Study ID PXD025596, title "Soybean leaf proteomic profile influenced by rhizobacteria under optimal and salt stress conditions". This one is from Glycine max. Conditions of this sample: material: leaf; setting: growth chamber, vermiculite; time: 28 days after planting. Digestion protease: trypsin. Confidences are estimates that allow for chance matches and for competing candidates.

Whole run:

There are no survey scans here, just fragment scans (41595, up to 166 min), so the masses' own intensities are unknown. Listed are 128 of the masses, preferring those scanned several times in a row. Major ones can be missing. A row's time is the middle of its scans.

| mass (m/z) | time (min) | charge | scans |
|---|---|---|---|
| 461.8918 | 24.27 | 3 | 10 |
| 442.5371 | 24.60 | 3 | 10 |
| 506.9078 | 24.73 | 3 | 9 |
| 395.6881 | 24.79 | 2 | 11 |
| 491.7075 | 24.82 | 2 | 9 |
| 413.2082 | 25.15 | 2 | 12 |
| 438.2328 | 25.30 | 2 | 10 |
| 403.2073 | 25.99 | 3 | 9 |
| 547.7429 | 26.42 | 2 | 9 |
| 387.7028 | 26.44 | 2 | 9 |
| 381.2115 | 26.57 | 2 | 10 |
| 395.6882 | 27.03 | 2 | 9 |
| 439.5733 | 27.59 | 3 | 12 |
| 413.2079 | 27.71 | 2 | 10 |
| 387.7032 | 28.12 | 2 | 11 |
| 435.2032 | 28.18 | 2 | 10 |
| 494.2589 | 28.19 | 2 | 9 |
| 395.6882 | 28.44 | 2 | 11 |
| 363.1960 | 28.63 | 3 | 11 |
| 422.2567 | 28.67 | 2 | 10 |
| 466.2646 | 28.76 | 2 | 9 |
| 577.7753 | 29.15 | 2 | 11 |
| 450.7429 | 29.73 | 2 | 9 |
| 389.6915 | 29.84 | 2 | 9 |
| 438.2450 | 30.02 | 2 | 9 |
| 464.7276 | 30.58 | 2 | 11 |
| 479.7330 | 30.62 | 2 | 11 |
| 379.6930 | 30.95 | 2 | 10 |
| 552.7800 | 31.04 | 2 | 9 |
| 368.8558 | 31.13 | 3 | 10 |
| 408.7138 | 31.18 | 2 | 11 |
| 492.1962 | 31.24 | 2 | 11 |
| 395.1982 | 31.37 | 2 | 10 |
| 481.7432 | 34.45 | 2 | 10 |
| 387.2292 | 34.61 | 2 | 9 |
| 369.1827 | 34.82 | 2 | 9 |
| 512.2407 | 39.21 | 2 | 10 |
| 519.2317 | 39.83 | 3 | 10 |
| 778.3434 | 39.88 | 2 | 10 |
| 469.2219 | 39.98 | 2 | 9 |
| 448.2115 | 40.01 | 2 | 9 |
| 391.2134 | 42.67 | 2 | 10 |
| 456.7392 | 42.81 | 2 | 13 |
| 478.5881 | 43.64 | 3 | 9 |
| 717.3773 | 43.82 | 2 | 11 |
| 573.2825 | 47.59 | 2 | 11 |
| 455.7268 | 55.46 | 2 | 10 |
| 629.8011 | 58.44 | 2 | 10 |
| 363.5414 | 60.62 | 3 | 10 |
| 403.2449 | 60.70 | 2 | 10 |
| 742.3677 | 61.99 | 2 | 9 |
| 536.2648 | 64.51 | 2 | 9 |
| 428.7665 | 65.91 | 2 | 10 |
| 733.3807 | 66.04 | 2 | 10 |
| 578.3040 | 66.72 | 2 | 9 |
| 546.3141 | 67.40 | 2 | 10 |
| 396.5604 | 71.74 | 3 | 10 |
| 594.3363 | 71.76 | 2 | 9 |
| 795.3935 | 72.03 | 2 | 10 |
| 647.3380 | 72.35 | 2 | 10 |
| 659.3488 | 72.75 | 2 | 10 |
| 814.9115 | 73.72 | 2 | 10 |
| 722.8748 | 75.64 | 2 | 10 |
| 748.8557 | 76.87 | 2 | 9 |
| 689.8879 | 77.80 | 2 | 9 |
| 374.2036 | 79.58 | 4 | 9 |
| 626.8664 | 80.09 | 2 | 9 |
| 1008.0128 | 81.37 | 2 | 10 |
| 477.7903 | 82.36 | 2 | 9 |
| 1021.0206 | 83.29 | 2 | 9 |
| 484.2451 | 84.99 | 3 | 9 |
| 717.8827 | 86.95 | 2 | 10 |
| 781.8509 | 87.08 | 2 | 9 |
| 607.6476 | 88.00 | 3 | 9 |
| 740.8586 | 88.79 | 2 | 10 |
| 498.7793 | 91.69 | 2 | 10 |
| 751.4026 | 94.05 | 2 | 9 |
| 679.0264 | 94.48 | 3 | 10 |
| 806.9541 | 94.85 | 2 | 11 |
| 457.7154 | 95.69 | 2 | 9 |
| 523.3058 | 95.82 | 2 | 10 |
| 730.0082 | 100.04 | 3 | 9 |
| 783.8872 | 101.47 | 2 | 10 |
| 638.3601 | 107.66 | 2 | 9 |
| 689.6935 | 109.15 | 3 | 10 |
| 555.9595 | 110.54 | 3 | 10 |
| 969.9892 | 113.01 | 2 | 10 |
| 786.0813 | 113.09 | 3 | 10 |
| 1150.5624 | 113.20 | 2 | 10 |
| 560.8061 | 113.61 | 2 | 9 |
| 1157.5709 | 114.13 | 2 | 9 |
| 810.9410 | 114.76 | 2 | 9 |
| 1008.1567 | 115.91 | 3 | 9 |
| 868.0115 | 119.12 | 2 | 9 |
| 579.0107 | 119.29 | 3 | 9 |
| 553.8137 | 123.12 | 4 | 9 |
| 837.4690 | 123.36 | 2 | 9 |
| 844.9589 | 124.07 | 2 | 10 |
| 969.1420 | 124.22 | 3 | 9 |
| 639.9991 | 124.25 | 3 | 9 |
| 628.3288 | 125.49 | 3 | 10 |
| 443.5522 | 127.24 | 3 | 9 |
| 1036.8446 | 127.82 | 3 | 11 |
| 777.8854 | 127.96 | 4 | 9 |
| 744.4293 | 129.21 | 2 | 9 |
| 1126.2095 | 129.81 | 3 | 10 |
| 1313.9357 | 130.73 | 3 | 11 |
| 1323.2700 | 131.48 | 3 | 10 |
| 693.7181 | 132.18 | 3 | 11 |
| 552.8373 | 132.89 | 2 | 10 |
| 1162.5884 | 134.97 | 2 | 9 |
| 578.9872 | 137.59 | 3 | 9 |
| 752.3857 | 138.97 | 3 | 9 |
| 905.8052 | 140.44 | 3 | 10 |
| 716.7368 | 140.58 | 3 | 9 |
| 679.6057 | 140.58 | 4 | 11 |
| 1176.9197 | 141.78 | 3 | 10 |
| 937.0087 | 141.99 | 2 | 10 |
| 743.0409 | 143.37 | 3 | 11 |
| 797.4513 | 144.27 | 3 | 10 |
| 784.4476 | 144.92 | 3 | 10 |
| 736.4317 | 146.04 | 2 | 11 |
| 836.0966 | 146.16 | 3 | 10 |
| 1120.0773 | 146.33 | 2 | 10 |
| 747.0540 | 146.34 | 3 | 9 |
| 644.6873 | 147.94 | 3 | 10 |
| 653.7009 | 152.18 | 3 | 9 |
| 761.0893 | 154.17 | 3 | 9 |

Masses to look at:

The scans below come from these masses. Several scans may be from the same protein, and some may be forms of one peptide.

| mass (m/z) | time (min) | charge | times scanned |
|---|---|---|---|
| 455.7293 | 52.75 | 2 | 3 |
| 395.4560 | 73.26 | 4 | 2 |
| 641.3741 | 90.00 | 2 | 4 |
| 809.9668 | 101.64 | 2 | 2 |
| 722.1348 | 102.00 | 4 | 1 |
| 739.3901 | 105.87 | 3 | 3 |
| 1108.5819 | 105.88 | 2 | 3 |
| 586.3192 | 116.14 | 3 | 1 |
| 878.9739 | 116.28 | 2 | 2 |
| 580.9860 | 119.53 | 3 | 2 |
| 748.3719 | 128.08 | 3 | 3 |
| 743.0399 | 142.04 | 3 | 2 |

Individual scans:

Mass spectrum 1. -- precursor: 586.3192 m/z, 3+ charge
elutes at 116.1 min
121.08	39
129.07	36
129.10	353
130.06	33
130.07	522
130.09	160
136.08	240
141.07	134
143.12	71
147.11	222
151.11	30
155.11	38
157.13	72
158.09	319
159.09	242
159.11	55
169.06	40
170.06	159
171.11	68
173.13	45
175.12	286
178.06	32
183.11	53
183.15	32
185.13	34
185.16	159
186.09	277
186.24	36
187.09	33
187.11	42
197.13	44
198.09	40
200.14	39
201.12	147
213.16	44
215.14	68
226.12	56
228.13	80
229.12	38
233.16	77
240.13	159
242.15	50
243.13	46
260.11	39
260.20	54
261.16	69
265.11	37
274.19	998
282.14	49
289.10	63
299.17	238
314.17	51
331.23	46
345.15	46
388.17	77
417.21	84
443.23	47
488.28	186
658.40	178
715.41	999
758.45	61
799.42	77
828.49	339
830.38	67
Potential peptides:
1) GSIGQVC[+57.0215]QVIGAVVDVR: 99%
Protein: a variant or close relative of ATP synthase subunit beta (LOC100797948, A0A0R4J4C8)
Explained peaks: 175.12 y1; 274.19 y2; 488.28 y4; 715.41 y7; 828.49 y8; 443.23 b5; 830.38 b8; 158.09 y1-NH3; 240.13 b3-H2O; 129.07 GA internal; 143.12 IG-CO internal; 171.11 IG internal; 173.13 SI-CO internal; 183.11 SI-H2O internal; 185.16 VI-CO internal; 186.09 GQ internal; 200.14 QV-CO internal; 201.12 SI internal; 213.16 VI internal; 228.13 QV internal; 242.15 IGA internal; 260.11 VC[+57.0215] internal; 289.10 C[+57.0215]Q internal; 299.17 IGQ internal; 314.17 VVD internal; 388.17 QVC[+57.0215] internal

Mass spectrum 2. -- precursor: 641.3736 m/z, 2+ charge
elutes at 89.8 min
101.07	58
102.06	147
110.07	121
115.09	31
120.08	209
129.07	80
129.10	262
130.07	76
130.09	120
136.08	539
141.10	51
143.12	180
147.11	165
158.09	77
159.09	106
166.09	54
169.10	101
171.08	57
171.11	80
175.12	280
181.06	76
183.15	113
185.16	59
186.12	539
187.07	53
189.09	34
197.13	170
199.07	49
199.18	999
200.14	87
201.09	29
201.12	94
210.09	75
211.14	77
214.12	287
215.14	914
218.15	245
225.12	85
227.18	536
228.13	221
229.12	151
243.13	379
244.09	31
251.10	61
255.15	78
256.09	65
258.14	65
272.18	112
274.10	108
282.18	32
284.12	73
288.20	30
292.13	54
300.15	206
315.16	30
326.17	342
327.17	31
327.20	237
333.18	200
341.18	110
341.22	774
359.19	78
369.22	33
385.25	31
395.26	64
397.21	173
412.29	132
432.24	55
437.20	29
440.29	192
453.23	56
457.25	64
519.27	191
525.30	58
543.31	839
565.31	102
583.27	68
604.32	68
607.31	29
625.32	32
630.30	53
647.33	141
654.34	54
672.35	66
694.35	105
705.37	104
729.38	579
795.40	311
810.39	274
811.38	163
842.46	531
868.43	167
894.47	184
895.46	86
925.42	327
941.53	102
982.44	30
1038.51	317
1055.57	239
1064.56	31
Potential peptides:
1) IINVIGEPIDAK: 99%
Protein: ATP synthase subunit beta (LOC100797948, A0A0R4J4C8)
Explained peaks: 147.11 y1; 218.15 y2; 333.18 y3; 543.31 y5; 672.35 y6; 729.38 y7; 842.46 y8; 941.53 y9; 1055.57 y10; 227.18 b2; 341.22 b3; 440.29 b4; 129.10 y1-H2O; 130.09 y1-NH3; 200.14 y2-H2O; 201.12 y2-NH3; 315.16 y3-H2O; 525.30 y5-H2O; 654.34 y6-H2O; 199.18 a2; 412.29 a4; 284.12 GEP internal; 300.15 IGE internal; 326.17 PID internal; 327.20 INV internal; 397.21 IGEP internal; 102.06 immonium E

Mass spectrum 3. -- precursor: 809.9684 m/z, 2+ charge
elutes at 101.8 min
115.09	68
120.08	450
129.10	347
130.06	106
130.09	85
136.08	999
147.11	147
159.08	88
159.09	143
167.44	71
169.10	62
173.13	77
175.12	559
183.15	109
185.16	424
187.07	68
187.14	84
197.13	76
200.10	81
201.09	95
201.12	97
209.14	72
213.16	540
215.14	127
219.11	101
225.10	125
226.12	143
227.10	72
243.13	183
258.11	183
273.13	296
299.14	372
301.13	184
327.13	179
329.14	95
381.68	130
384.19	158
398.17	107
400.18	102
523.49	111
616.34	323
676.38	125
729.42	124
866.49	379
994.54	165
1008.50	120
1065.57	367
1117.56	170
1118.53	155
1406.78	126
Potential peptides:
1) LVLEVAQHLGEGVVR: 99%
Protein: ATP synthase subunit beta (LOC100797948, A0A0R4J4C8)
Explained peaks: 175.12 y1; 616.34 y6; 729.42 y7; 866.49 y8; 994.54 y9; 1065.57 y10; 1406.78 y13; 213.16 b2; 185.16 a2

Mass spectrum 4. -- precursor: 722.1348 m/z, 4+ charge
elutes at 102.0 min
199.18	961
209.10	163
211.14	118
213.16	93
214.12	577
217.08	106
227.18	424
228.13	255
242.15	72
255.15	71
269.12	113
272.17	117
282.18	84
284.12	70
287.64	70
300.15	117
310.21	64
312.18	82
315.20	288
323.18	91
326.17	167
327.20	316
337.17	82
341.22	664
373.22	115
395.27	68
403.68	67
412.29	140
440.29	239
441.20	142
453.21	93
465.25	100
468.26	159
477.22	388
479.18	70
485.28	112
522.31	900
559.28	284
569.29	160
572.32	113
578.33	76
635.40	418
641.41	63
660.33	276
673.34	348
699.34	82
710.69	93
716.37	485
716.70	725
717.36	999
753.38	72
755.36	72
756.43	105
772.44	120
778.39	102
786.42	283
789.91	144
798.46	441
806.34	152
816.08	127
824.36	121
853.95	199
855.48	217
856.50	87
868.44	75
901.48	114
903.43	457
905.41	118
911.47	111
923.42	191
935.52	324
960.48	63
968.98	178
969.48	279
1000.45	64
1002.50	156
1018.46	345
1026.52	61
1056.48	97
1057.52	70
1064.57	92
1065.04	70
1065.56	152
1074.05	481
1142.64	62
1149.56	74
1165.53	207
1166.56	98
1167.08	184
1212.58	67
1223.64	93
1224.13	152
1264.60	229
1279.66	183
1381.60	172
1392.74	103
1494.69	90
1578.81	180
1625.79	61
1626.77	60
Potential peptides:
1) IINVIGEPIDDKGEINTEHYLPIHR: 99%
Protein: a variant or close relative of ATP synthase subunit beta (LOC100797948, A0A0R4J4C8)
Explained peaks: 522.31 y4; 635.40 y5; 798.46 y6; 935.52 y7; 468.26 y7(2+); 1064.57 y8; 1279.66 y10; 1392.74 y11; 1578.81 y13; 789.91 y13(2+); 853.95 y14(2+); 968.98 y16(2+); 1074.05 y18(2+); 716.37 y18(3+); 1167.08 y20(2+); 778.39 y20(3+); 1223.64 y21(2+); 816.08 y21(3+); 227.18 b2; 341.22 b3; 440.29 b4; 1065.04 y18-H2O(2+); 199.18 a2; 412.29 a4; 284.12 GEP internal; 300.15 IGE internal; 326.17 PID internal; 327.20 INV internal; 441.20 PIDD internal; 569.29 PIDDK internal; 716.70 y18(3+) M+1; 969.48 y16(2+) M+1; 1224.13 y21(2+) M+1
Probable co-eluting peptide: AHPGNPVISEFDWGTGETPR/3 at m/z 723.01, with 209.10 b2; 272.17 y2; 373.22 y3; 477.22 b5; 559.28 y5; 660.33 y6; 673.34 b7; 717.36 y7; 786.42 b8; 903.43 y8; 1002.50 b10; 1018.46 y9; 1165.53 y10; 1264.60 b12; 1381.60 y12; 1494.69 y13

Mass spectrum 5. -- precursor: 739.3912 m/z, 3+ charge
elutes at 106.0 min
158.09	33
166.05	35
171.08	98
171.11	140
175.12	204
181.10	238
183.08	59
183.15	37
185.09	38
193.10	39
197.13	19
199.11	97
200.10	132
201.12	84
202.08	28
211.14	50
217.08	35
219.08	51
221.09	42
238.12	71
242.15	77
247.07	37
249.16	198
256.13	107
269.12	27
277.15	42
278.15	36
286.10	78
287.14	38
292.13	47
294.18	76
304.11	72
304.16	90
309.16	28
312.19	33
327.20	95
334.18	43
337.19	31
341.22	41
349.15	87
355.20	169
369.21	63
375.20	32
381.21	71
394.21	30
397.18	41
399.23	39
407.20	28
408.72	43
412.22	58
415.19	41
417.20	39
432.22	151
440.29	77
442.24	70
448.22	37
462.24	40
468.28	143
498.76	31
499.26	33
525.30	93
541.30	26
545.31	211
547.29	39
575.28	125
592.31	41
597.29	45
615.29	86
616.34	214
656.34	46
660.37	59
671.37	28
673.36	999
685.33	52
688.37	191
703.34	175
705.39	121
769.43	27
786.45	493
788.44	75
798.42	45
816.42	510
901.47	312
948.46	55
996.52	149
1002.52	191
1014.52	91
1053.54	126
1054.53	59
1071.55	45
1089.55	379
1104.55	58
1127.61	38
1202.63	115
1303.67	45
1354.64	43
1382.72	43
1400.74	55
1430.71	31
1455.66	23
Potential peptides:
1) IPSAVGYQPTLSTDLGALQER: 99%
Protein: ATP synthase subunit beta (LOC100797948, A0A0R4J4C8)
Explained peaks: 175.12 y1; 304.16 y2; 432.22 y3; 545.31 y4; 616.34 y5; 673.36 y6; 337.19 y6(2+); 786.45 y7; 901.47 y8; 1002.52 y9; 1089.55 y10; 1202.63 y11; 1400.74 y13; 211.14 b2; 369.21 b4; 468.28 b5; 525.30 b6; 688.37 b7; 816.42 b8; 1014.52 b10; 1127.61 b11; 1430.71 b14; 158.09 y1-NH3; 287.14 y2-NH3; 415.19 y3-NH3; 656.34 y6-NH3; 1071.55 y10-H2O; 1382.72 y13-H2O; 798.42 b8-H2O; 996.52 b10-H2O; 183.15 a2; 341.22 a4; 440.29 a5; 660.37 a7; 171.11 AV internal; 181.10 PT-H2O internal; 185.09 PS internal; 193.10 GY-CO internal; 199.11 PT internal; 201.12 LS internal; 217.08 TD internal; 221.09 GY internal; 238.12 PSA-H2O internal; 242.15 LQ internal; 256.13 PSA internal; 286.10 STD-H2O internal; 292.13 YQ internal; 294.18 PTL-H2O internal; 304.11 STD internal; 312.19 PTL internal; 349.15 GYQ internal; 355.20 PSAV internal; 399.23 PTLS internal; 412.22 PSAVG internal; 448.22 VGYQ internal; 575.28 PSAVGY internal; 615.29 PTLSTD internal

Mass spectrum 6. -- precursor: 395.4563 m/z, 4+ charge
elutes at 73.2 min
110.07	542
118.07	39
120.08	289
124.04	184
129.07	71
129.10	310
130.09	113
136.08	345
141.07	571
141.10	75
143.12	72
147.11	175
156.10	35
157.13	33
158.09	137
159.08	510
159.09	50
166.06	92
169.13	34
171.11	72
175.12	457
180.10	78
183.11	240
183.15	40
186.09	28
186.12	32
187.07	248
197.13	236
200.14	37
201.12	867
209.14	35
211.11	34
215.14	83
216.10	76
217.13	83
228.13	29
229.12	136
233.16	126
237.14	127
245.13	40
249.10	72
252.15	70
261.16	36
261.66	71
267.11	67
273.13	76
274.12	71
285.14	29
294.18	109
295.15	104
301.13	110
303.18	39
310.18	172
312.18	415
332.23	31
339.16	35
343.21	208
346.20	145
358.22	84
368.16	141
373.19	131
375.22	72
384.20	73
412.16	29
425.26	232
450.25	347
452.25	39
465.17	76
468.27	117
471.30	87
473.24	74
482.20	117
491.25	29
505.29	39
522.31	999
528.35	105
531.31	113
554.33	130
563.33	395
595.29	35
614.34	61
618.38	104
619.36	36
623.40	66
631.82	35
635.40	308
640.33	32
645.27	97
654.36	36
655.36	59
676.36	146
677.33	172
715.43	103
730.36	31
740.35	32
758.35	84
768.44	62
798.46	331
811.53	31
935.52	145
Relative to scan 4, the neutral mass is about 1306.71 Da lighter. Recurring here: scan 4's y4, y5, y6, y7 and y7(2+).
Potential peptides:
1) GEINTEHYLPIHR: 99%
Protein: ATP synthase subunit beta (LOC100797948, A0A0R4J4C8)
Explained peaks: 175.12 y1; 312.18 y2; 425.26 y3; 522.31 y4; 261.66 y4(2+); 635.40 y5; 798.46 y6; 935.52 y7; 468.27 y7(2+); 640.33 y10(2+); 187.07 b2; 158.09 y1-NH3; 295.15 y2-NH3; 505.29 y4-NH3; 618.38 y5-NH3; 631.82 y10-NH3(2+); 159.08 a2; 368.16 TEH internal; 482.20 NTEH internal; 110.07 immonium H; 136.08 immonium Y

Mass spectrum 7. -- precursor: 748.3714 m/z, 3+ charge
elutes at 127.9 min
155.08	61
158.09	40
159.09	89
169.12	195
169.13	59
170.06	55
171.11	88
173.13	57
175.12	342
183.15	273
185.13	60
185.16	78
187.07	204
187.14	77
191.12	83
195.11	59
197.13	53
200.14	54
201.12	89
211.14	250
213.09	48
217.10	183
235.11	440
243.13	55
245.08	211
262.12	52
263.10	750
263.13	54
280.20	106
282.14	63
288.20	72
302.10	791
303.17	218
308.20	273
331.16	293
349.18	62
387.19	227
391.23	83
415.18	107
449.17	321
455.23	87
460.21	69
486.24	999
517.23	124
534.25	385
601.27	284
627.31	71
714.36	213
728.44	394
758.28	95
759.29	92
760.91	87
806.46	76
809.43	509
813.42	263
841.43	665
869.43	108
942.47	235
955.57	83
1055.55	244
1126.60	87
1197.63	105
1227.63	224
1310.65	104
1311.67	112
Potential peptides:
1) FDEGLPPIM[+15.9949]TALEVLDHSSR: 99%
Protein: ATP synthase subunit beta (LOC100797948, A0A0R4J4C8)
Explained peaks: 175.12 y1; 349.18 y3; 486.24 y4; 601.27 y5; 714.36 y6; 813.42 y7; 942.47 y8; 1055.55 y9; 1126.60 y10; 1227.63 y11; 841.43 y15(2+); 263.10 b2; 449.17 b4; 869.43 b8; 158.09 y1-NH3; 809.43 y15-CH4SO(2+); 235.11 a2; 171.11 GL internal; 183.15 LP-CO internal; 185.13 AL internal; 187.07 EG internal; 195.11 PP internal; 211.14 LP internal; 243.13 LE internal; 245.08 DE internal; 302.10 DEG internal; 308.20 LPP internal; 415.18 DEGL internal; 455.23 PPIM[+15.9949] internal; 627.31 PPIM[+15.9949]TA internal

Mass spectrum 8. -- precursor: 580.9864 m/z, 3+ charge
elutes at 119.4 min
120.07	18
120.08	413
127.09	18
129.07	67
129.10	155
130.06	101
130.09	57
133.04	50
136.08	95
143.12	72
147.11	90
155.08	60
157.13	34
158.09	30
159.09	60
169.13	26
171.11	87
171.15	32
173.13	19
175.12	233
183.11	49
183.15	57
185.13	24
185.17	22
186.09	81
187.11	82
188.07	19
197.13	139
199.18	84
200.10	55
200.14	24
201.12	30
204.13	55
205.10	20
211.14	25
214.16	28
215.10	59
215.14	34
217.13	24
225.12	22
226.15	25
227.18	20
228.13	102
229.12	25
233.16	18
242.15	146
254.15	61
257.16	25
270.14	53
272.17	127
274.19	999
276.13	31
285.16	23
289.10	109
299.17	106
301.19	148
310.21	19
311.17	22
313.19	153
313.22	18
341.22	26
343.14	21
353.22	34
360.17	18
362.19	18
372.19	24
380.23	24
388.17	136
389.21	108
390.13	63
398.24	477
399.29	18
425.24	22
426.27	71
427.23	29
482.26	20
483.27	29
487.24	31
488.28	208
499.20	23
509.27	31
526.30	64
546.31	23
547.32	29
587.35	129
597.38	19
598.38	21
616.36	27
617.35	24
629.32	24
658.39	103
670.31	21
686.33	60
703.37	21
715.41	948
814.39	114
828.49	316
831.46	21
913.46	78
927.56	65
Potential peptides:
1) GAIGQVC[+57.0215]QVIGAVVDVR: 99%
Protein: ATP synthase subunit beta (LOC100797948, A0A0R4J4C8)
Explained peaks: 175.12 y1; 274.19 y2; 389.21 y3; 488.28 y4; 587.35 y5; 658.39 y6; 715.41 y7; 828.49 y8; 927.56 y9; 129.07 b2; 242.15 b3; 299.17 b4; 427.23 b5; 526.30 b6; 686.33 b7; 814.39 b8; 913.46 b9; 158.09 y1-NH3; 257.16 y2-NH3; 372.19 y3-NH3; 509.27 b6-NH3; 214.16 a3; 143.12 IG-CO internal; 157.13 AI-CO internal; 171.11 IG internal; 185.13 AI internal; 186.09 GQ internal; 187.11 VD-CO internal; 200.14 QV-CO internal; 215.10 VD internal; 228.13 QV internal; 289.10 C[+57.0215]Q internal; 341.22 QVI internal; 388.17 QVC[+57.0215] internal; 398.24 IGQV internal; 487.24 VC[+57.0215]QV internal; 133.04 immonium C(cam)

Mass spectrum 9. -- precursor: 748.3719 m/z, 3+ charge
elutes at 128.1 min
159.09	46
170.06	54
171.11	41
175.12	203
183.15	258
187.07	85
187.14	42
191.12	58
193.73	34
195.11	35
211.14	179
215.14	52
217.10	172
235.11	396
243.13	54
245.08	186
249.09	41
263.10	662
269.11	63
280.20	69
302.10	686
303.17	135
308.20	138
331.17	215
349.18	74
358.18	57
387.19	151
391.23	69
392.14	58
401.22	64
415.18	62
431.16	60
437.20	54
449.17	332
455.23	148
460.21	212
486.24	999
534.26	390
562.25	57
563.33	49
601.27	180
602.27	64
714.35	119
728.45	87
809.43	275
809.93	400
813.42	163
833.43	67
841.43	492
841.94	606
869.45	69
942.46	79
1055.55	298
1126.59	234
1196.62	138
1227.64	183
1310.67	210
Same precursor as scan 7 and at about the same time. The peaks in common include that scan's y5, y6, y7, y8, y9, y10, y11 and y15(2+).
Potential peptides:
1) FDEGLPPIM[+15.9949]TALEVLDHSSR: 99%
Protein: ATP synthase subunit beta (LOC100797948, A0A0R4J4C8)
Explained peaks: 175.12 y1; 349.18 y3; 486.24 y4; 601.27 y5; 714.35 y6; 813.42 y7; 942.46 y8; 1055.55 y9; 1126.59 y10; 1227.64 y11; 841.43 y15(2+); 263.10 b2; 392.14 b3; 449.17 b4; 562.25 b5; 869.45 b8; 1310.67 y12-CH4SO; 809.43 y15-CH4SO(2+); 431.16 b4-H2O; 235.11 a2; 534.26 a5; 171.11 GL internal; 183.15 LP-CO internal; 187.07 EG internal; 195.11 PP internal; 211.14 LP internal; 215.14 LE-CO internal; 243.13 LE internal; 245.08 DE internal; 249.09 M[+15.9949]T internal; 302.10 DEG internal; 308.20 LPP internal; 358.18 PIM[+15.9949] internal; 415.18 DEGL internal; 455.23 PPIM[+15.9949] internal; 809.93 y15-CH4SO(2+) M+1; 841.94 y15(2+) M+1

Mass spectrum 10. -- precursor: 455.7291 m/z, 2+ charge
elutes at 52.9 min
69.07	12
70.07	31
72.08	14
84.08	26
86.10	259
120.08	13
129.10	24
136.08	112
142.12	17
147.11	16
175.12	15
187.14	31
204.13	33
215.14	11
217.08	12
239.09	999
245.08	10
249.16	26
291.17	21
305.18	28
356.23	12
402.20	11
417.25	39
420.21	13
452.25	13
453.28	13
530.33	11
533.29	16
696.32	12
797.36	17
Potential peptides:
1) ITDEFTGK: 99%
Protein: ATP synthase subunit beta (LOC100797948, A0A0R4J4C8)
Explained peaks: 147.11 y1; 204.13 y2; 305.18 y3; 452.25 y4; 696.32 y6; 797.36 y7; 215.14 b2; 129.10 y1-H2O; 187.14 a2; 84.08 immonium K-NH3; 86.10 immonium L/I; 120.08 immonium F

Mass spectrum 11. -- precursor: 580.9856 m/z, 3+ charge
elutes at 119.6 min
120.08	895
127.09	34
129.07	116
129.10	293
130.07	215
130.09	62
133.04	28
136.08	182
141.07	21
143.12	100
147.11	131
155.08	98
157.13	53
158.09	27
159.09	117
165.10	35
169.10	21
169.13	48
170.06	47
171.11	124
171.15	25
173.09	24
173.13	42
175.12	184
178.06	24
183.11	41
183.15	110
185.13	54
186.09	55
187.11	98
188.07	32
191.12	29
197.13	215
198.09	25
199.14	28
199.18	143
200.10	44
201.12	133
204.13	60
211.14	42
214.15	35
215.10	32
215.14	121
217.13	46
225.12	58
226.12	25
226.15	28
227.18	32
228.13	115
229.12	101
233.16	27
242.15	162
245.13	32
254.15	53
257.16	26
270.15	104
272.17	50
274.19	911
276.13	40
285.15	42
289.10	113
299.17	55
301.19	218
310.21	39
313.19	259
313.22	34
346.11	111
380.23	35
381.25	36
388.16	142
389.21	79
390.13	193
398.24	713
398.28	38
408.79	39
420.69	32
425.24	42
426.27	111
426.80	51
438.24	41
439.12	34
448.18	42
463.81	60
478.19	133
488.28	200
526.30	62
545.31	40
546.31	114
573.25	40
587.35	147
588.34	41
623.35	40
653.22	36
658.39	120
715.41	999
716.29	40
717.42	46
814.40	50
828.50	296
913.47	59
The same precursor as scan 8 and at about the same time. Recurring here: that scan's y1, y2, y3, y4, y5, y6, y7 and y8.
Potential peptides:
1) GAIGQVC[+57.0215]QVIGAVVDVR: 98%
Protein: ATP synthase subunit beta (LOC100797948, A0A0R4J4C8)
Explained peaks: 175.12 y1; 274.19 y2; 389.21 y3; 488.28 y4; 587.35 y5; 658.39 y6; 715.41 y7; 828.50 y8; 129.07 b2; 242.15 b3; 299.17 b4; 526.30 b6; 814.40 b8; 913.47 b9; 158.09 y1-NH3; 257.16 y2-NH3; 214.15 a3; 228.13 GAV internal; 285.15 GQV internal; 388.16 QVC[+57.0215] internal; 398.24 IGQV internal; 133.04 immonium C(cam)

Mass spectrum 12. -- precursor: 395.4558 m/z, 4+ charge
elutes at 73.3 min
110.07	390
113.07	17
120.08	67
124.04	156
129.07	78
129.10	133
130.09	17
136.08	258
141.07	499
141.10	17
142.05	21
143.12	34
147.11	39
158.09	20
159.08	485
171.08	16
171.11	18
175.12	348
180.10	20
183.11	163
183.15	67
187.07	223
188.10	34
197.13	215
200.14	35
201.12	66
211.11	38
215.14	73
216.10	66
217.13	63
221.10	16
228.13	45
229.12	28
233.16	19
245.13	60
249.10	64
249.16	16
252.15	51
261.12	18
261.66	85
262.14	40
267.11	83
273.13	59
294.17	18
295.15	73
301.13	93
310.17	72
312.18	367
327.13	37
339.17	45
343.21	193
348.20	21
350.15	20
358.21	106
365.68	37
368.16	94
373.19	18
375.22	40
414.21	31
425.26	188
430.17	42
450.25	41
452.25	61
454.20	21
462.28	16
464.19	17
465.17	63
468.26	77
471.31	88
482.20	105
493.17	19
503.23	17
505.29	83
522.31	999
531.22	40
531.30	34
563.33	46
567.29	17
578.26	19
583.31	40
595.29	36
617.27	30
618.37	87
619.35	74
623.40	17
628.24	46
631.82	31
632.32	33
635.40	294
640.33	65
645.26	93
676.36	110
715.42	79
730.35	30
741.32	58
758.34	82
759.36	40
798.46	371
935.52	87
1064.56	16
Same precursor as scan 6 and at about the same time. The peaks in common include scan 6's y3, y4, y4(2+), y5, y6, y7, y7(2+) and y10(2+).
Potential peptides:
1) GEINTEHYLPIHR: 99%
Protein: ATP synthase subunit beta (LOC100797948, A0A0R4J4C8)
Explained peaks: 175.12 y1; 312.18 y2; 425.26 y3; 522.31 y4; 261.66 y4(2+); 635.40 y5; 798.46 y6; 935.52 y7; 468.26 y7(2+); 1064.56 y8; 583.31 y9(2+); 640.33 y10(2+); 187.07 b2; 158.09 y1-NH3; 294.17 y2-H2O; 295.15 y2-NH3; 505.29 y4-NH3; 618.37 y5-NH3; 631.82 y10-NH3(2+); 464.19 b8-NH3(2+); 159.08 a2; 188.10 NT-CO internal; 200.14 IN-CO internal; 216.10 NT internal; 228.13 IN internal; 249.10 EH-H2O internal; 267.11 EH internal; 273.13 HY-CO internal; 301.13 HY internal; 348.20 PIH internal; 350.15 TEH-H2O internal; 368.16 TEH internal; 414.21 HYL internal; 430.17 EHY internal; 482.20 NTEH internal; 531.22 TEHY internal; 110.07 immonium H; 136.08 immonium Y

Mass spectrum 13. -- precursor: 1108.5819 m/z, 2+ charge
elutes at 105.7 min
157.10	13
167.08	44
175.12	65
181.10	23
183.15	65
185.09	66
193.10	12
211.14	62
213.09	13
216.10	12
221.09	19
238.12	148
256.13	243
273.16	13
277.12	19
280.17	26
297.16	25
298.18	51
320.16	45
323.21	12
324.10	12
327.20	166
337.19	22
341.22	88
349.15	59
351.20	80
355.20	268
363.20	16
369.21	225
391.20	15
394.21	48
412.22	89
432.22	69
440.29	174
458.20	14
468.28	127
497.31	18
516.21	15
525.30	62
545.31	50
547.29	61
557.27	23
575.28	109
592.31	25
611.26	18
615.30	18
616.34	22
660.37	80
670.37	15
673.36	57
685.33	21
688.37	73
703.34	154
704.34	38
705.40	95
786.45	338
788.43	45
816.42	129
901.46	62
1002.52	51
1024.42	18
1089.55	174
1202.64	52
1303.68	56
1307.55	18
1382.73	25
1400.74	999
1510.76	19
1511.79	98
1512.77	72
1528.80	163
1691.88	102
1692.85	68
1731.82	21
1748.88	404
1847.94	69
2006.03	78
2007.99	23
Same neutral mass as scan 5, in a different charge state and at about the same time. Recurring here: that scan's y4, y5, y6, y7, y9, y10, y11 and y13.
Potential peptides:
1) IPSAVGYQPTLSTDLGALQER: 99%
Protein: ATP synthase subunit beta (LOC100797948, A0A0R4J4C8)
Explained peaks: 175.12 y1; 432.22 y3; 545.31 y4; 616.34 y5; 673.36 y6; 786.45 y7; 1002.52 y9; 1089.55 y10; 1202.64 y11; 1303.68 y12; 1400.74 y13; 1528.80 y14; 1691.88 y15; 1748.88 y16; 1847.94 y17; 2006.03 y19; 211.14 b2; 298.18 b3; 369.21 b4; 468.28 b5; 525.30 b6; 688.37 b7; 816.42 b8; 1382.73 y13-H2O; 1511.79 y14-NH3; 280.17 b3-H2O; 351.20 b4-H2O; 183.15 a2; 341.22 a4; 440.29 a5; 497.31 a6; 660.37 a7; 788.43 a8; 157.10 VG internal; 167.08 PS-H2O internal; 185.09 PS internal; 193.10 GY-CO internal; 221.09 GY internal; 238.12 PSA-H2O internal; 256.13 PSA internal; 320.16 VGY internal; 349.15 GYQ internal; 355.20 PSAV internal; 391.20 AVGY internal; 412.22 PSAVG internal; 575.28 PSAVGY internal; 615.30 PTLSTD internal

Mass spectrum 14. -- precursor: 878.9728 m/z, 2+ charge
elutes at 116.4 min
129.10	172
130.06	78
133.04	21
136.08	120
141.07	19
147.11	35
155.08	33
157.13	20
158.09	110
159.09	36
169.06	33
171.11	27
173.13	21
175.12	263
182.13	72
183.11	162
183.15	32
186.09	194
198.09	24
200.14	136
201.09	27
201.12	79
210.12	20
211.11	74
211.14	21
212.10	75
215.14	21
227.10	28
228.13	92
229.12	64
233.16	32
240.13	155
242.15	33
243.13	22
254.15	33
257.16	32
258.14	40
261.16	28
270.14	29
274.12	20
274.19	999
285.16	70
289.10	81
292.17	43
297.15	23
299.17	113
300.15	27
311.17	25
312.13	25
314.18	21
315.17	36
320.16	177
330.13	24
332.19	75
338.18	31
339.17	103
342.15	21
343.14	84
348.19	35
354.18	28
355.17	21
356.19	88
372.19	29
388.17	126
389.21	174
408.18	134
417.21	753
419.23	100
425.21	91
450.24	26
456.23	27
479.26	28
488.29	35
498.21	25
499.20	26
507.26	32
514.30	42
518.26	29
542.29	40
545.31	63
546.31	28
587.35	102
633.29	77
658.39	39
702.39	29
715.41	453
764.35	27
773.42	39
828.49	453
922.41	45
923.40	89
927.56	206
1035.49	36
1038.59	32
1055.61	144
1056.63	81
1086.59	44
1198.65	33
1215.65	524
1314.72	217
The same neutral mass as scan 1, in a different charge state and at about the same time. Recurring here: that scan's y1, y2, y4, y7 and y8.
Potential peptides:
1) GSIGQVC[+57.0215]QVIGAVVDVR: 99%
Protein: a variant or close relative of ATP synthase subunit beta (LOC100797948, A0A0R4J4C8)
Explained peaks: 175.12 y1; 274.19 y2; 389.21 y3; 488.29 y4; 587.35 y5; 658.39 y6; 715.41 y7; 828.49 y8; 927.56 y9; 1055.61 y10; 1215.65 y11; 1314.72 y12; 258.14 b3; 315.17 b4; 542.29 b6; 158.09 y1-NH3; 257.16 y2-NH3; 372.19 y3-NH3; 1038.59 y10-NH3; 240.13 b3-H2O; 297.15 b4-H2O; 425.21 b5-H2O; 514.30 a6; 171.11 IG internal; 173.13 SI-CO internal; 183.11 SI-H2O internal; 186.09 GQ internal; 200.14 QV-CO internal; 201.12 SI internal; 228.13 QV internal; 242.15 IGA internal; 285.16 GQV internal; 289.10 C[+57.0215]Q internal; 299.17 IGQ internal; 388.17 QVC[+57.0215] internal; 133.04 immonium C(cam)

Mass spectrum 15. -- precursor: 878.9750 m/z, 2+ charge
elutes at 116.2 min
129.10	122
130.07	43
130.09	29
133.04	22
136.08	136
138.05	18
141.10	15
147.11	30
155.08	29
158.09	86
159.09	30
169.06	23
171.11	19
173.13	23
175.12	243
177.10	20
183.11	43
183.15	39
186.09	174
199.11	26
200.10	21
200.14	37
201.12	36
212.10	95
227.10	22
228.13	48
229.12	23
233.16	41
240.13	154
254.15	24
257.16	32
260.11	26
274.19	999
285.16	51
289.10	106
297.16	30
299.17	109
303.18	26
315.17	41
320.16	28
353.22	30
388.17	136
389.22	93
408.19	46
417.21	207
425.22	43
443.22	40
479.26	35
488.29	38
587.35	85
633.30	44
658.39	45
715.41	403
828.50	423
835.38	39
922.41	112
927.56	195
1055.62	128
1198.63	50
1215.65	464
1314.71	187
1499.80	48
The same neutral mass as scan 1, at another charge and at about the same time. Shared peaks include that scan's b5, y1, y2, y4, y7 and y8.
Potential peptides:
1) GSIGQVC[+57.0215]QVIGAVVDVR: 99%
Protein: a variant or close relative of ATP synthase subunit beta (LOC100797948, A0A0R4J4C8)
Explained peaks: 175.12 y1; 274.19 y2; 389.22 y3; 488.29 y4; 587.35 y5; 658.39 y6; 715.41 y7; 828.50 y8; 927.56 y9; 1055.62 y10; 1215.65 y11; 1314.71 y12; 1499.80 y14; 315.17 b4; 443.22 b5; 158.09 y1-NH3; 257.16 y2-NH3; 1198.63 y11-NH3; 240.13 b3-H2O; 297.16 b4-H2O; 425.22 b5-H2O; 171.11 IG internal; 173.13 SI-CO internal; 183.11 SI-H2O internal; 186.09 GQ internal; 200.14 QV-CO internal; 201.12 SI internal; 228.13 QV internal; 260.11 VC[+57.0215] internal; 285.16 GQV internal; 289.10 C[+57.0215]Q internal; 299.17 IGQ internal; 388.17 QVC[+57.0215] internal; 133.04 immonium C(cam)

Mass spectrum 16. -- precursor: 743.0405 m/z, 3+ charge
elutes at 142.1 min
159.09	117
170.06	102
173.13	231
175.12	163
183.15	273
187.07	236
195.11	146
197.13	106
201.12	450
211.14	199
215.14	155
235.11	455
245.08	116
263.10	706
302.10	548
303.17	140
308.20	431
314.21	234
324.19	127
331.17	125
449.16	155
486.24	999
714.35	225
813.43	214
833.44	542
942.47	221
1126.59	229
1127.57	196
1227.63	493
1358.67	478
Against scan 7, the neutral mass is about 15.99 Da lighter. Shared peaks include that scan's b4, y1, y4, y6, y7, y8, y10 and y11. Moved by the same mass, divided by the ion's charge: that scan's y15(2+) to 833.44.
Potential peptides:
1) FDEGLPPIMTALEVLDHSSR: 99%
Protein: ATP synthase subunit beta (LOC100797948, A0A0R4J4C8)
Explained peaks: 175.12 y1; 486.24 y4; 714.35 y6; 813.43 y7; 942.47 y8; 1126.59 y10; 1227.63 y11; 1358.67 y12; 833.44 y15(2+); 263.10 b2; 449.16 b4; 331.17 y3-H2O; 235.11 a2; 183.15 LP-CO internal; 187.07 EG internal; 195.11 PP internal; 211.14 LP internal; 245.08 DE internal; 302.10 DEG internal; 308.20 LPP internal

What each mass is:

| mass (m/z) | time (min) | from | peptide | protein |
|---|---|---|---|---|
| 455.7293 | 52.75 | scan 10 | ITDEFTGK | ATP synthase subunit beta (A0A0R4J4C8) |
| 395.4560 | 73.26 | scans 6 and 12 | GEINTEHYLPIHR | ATP synthase subunit beta (A0A0R4J4C8) |
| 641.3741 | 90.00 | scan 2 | IINVIGEPIDAK | ATP synthase subunit beta (A0A0R4J4C8) |
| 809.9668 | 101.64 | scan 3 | LVLEVAQHLGEGVVR | ATP synthase subunit beta (A0A0R4J4C8) |
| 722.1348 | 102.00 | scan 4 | IINVIGEPIDDKGEINTEHYLPIHR | a variant or close relative of ATP synthase subunit beta (A0A0R4J4C8) |
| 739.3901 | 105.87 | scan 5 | IPSAVGYQPTLSTDLGALQER | ATP synthase subunit beta (A0A0R4J4C8) |
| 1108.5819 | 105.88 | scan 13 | IPSAVGYQPTLSTDLGALQER | ATP synthase subunit beta (A0A0R4J4C8) |
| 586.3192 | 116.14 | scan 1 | GSIGQVC[+57.0215]QVIGAVVDVR | a variant or close relative of ATP synthase subunit beta (A0A0R4J4C8) |
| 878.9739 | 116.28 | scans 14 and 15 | GSIGQVC[+57.0215]QVIGAVVDVR | a variant or close relative of ATP synthase subunit beta (A0A0R4J4C8) |
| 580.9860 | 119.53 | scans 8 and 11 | GAIGQVC[+57.0215]QVIGAVVDVR | ATP synthase subunit beta (A0A0R4J4C8) |
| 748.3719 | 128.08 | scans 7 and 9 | FDEGLPPIM[+15.9949]TALEVLDHSSR | ATP synthase subunit beta (A0A0R4J4C8) |
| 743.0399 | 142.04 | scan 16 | FDEGLPPIMTALEVLDHSSR | ATP synthase subunit beta (A0A0R4J4C8) |

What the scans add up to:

- Scans 1, 2, 3, 4, 5, 6, 7, 8, 9, 10, 11, 12, 13, 14, 15 and 16: 9 peptides of ATP synthase subunit beta (LOC100797948, A0A0R4J4C8) or of its close relatives.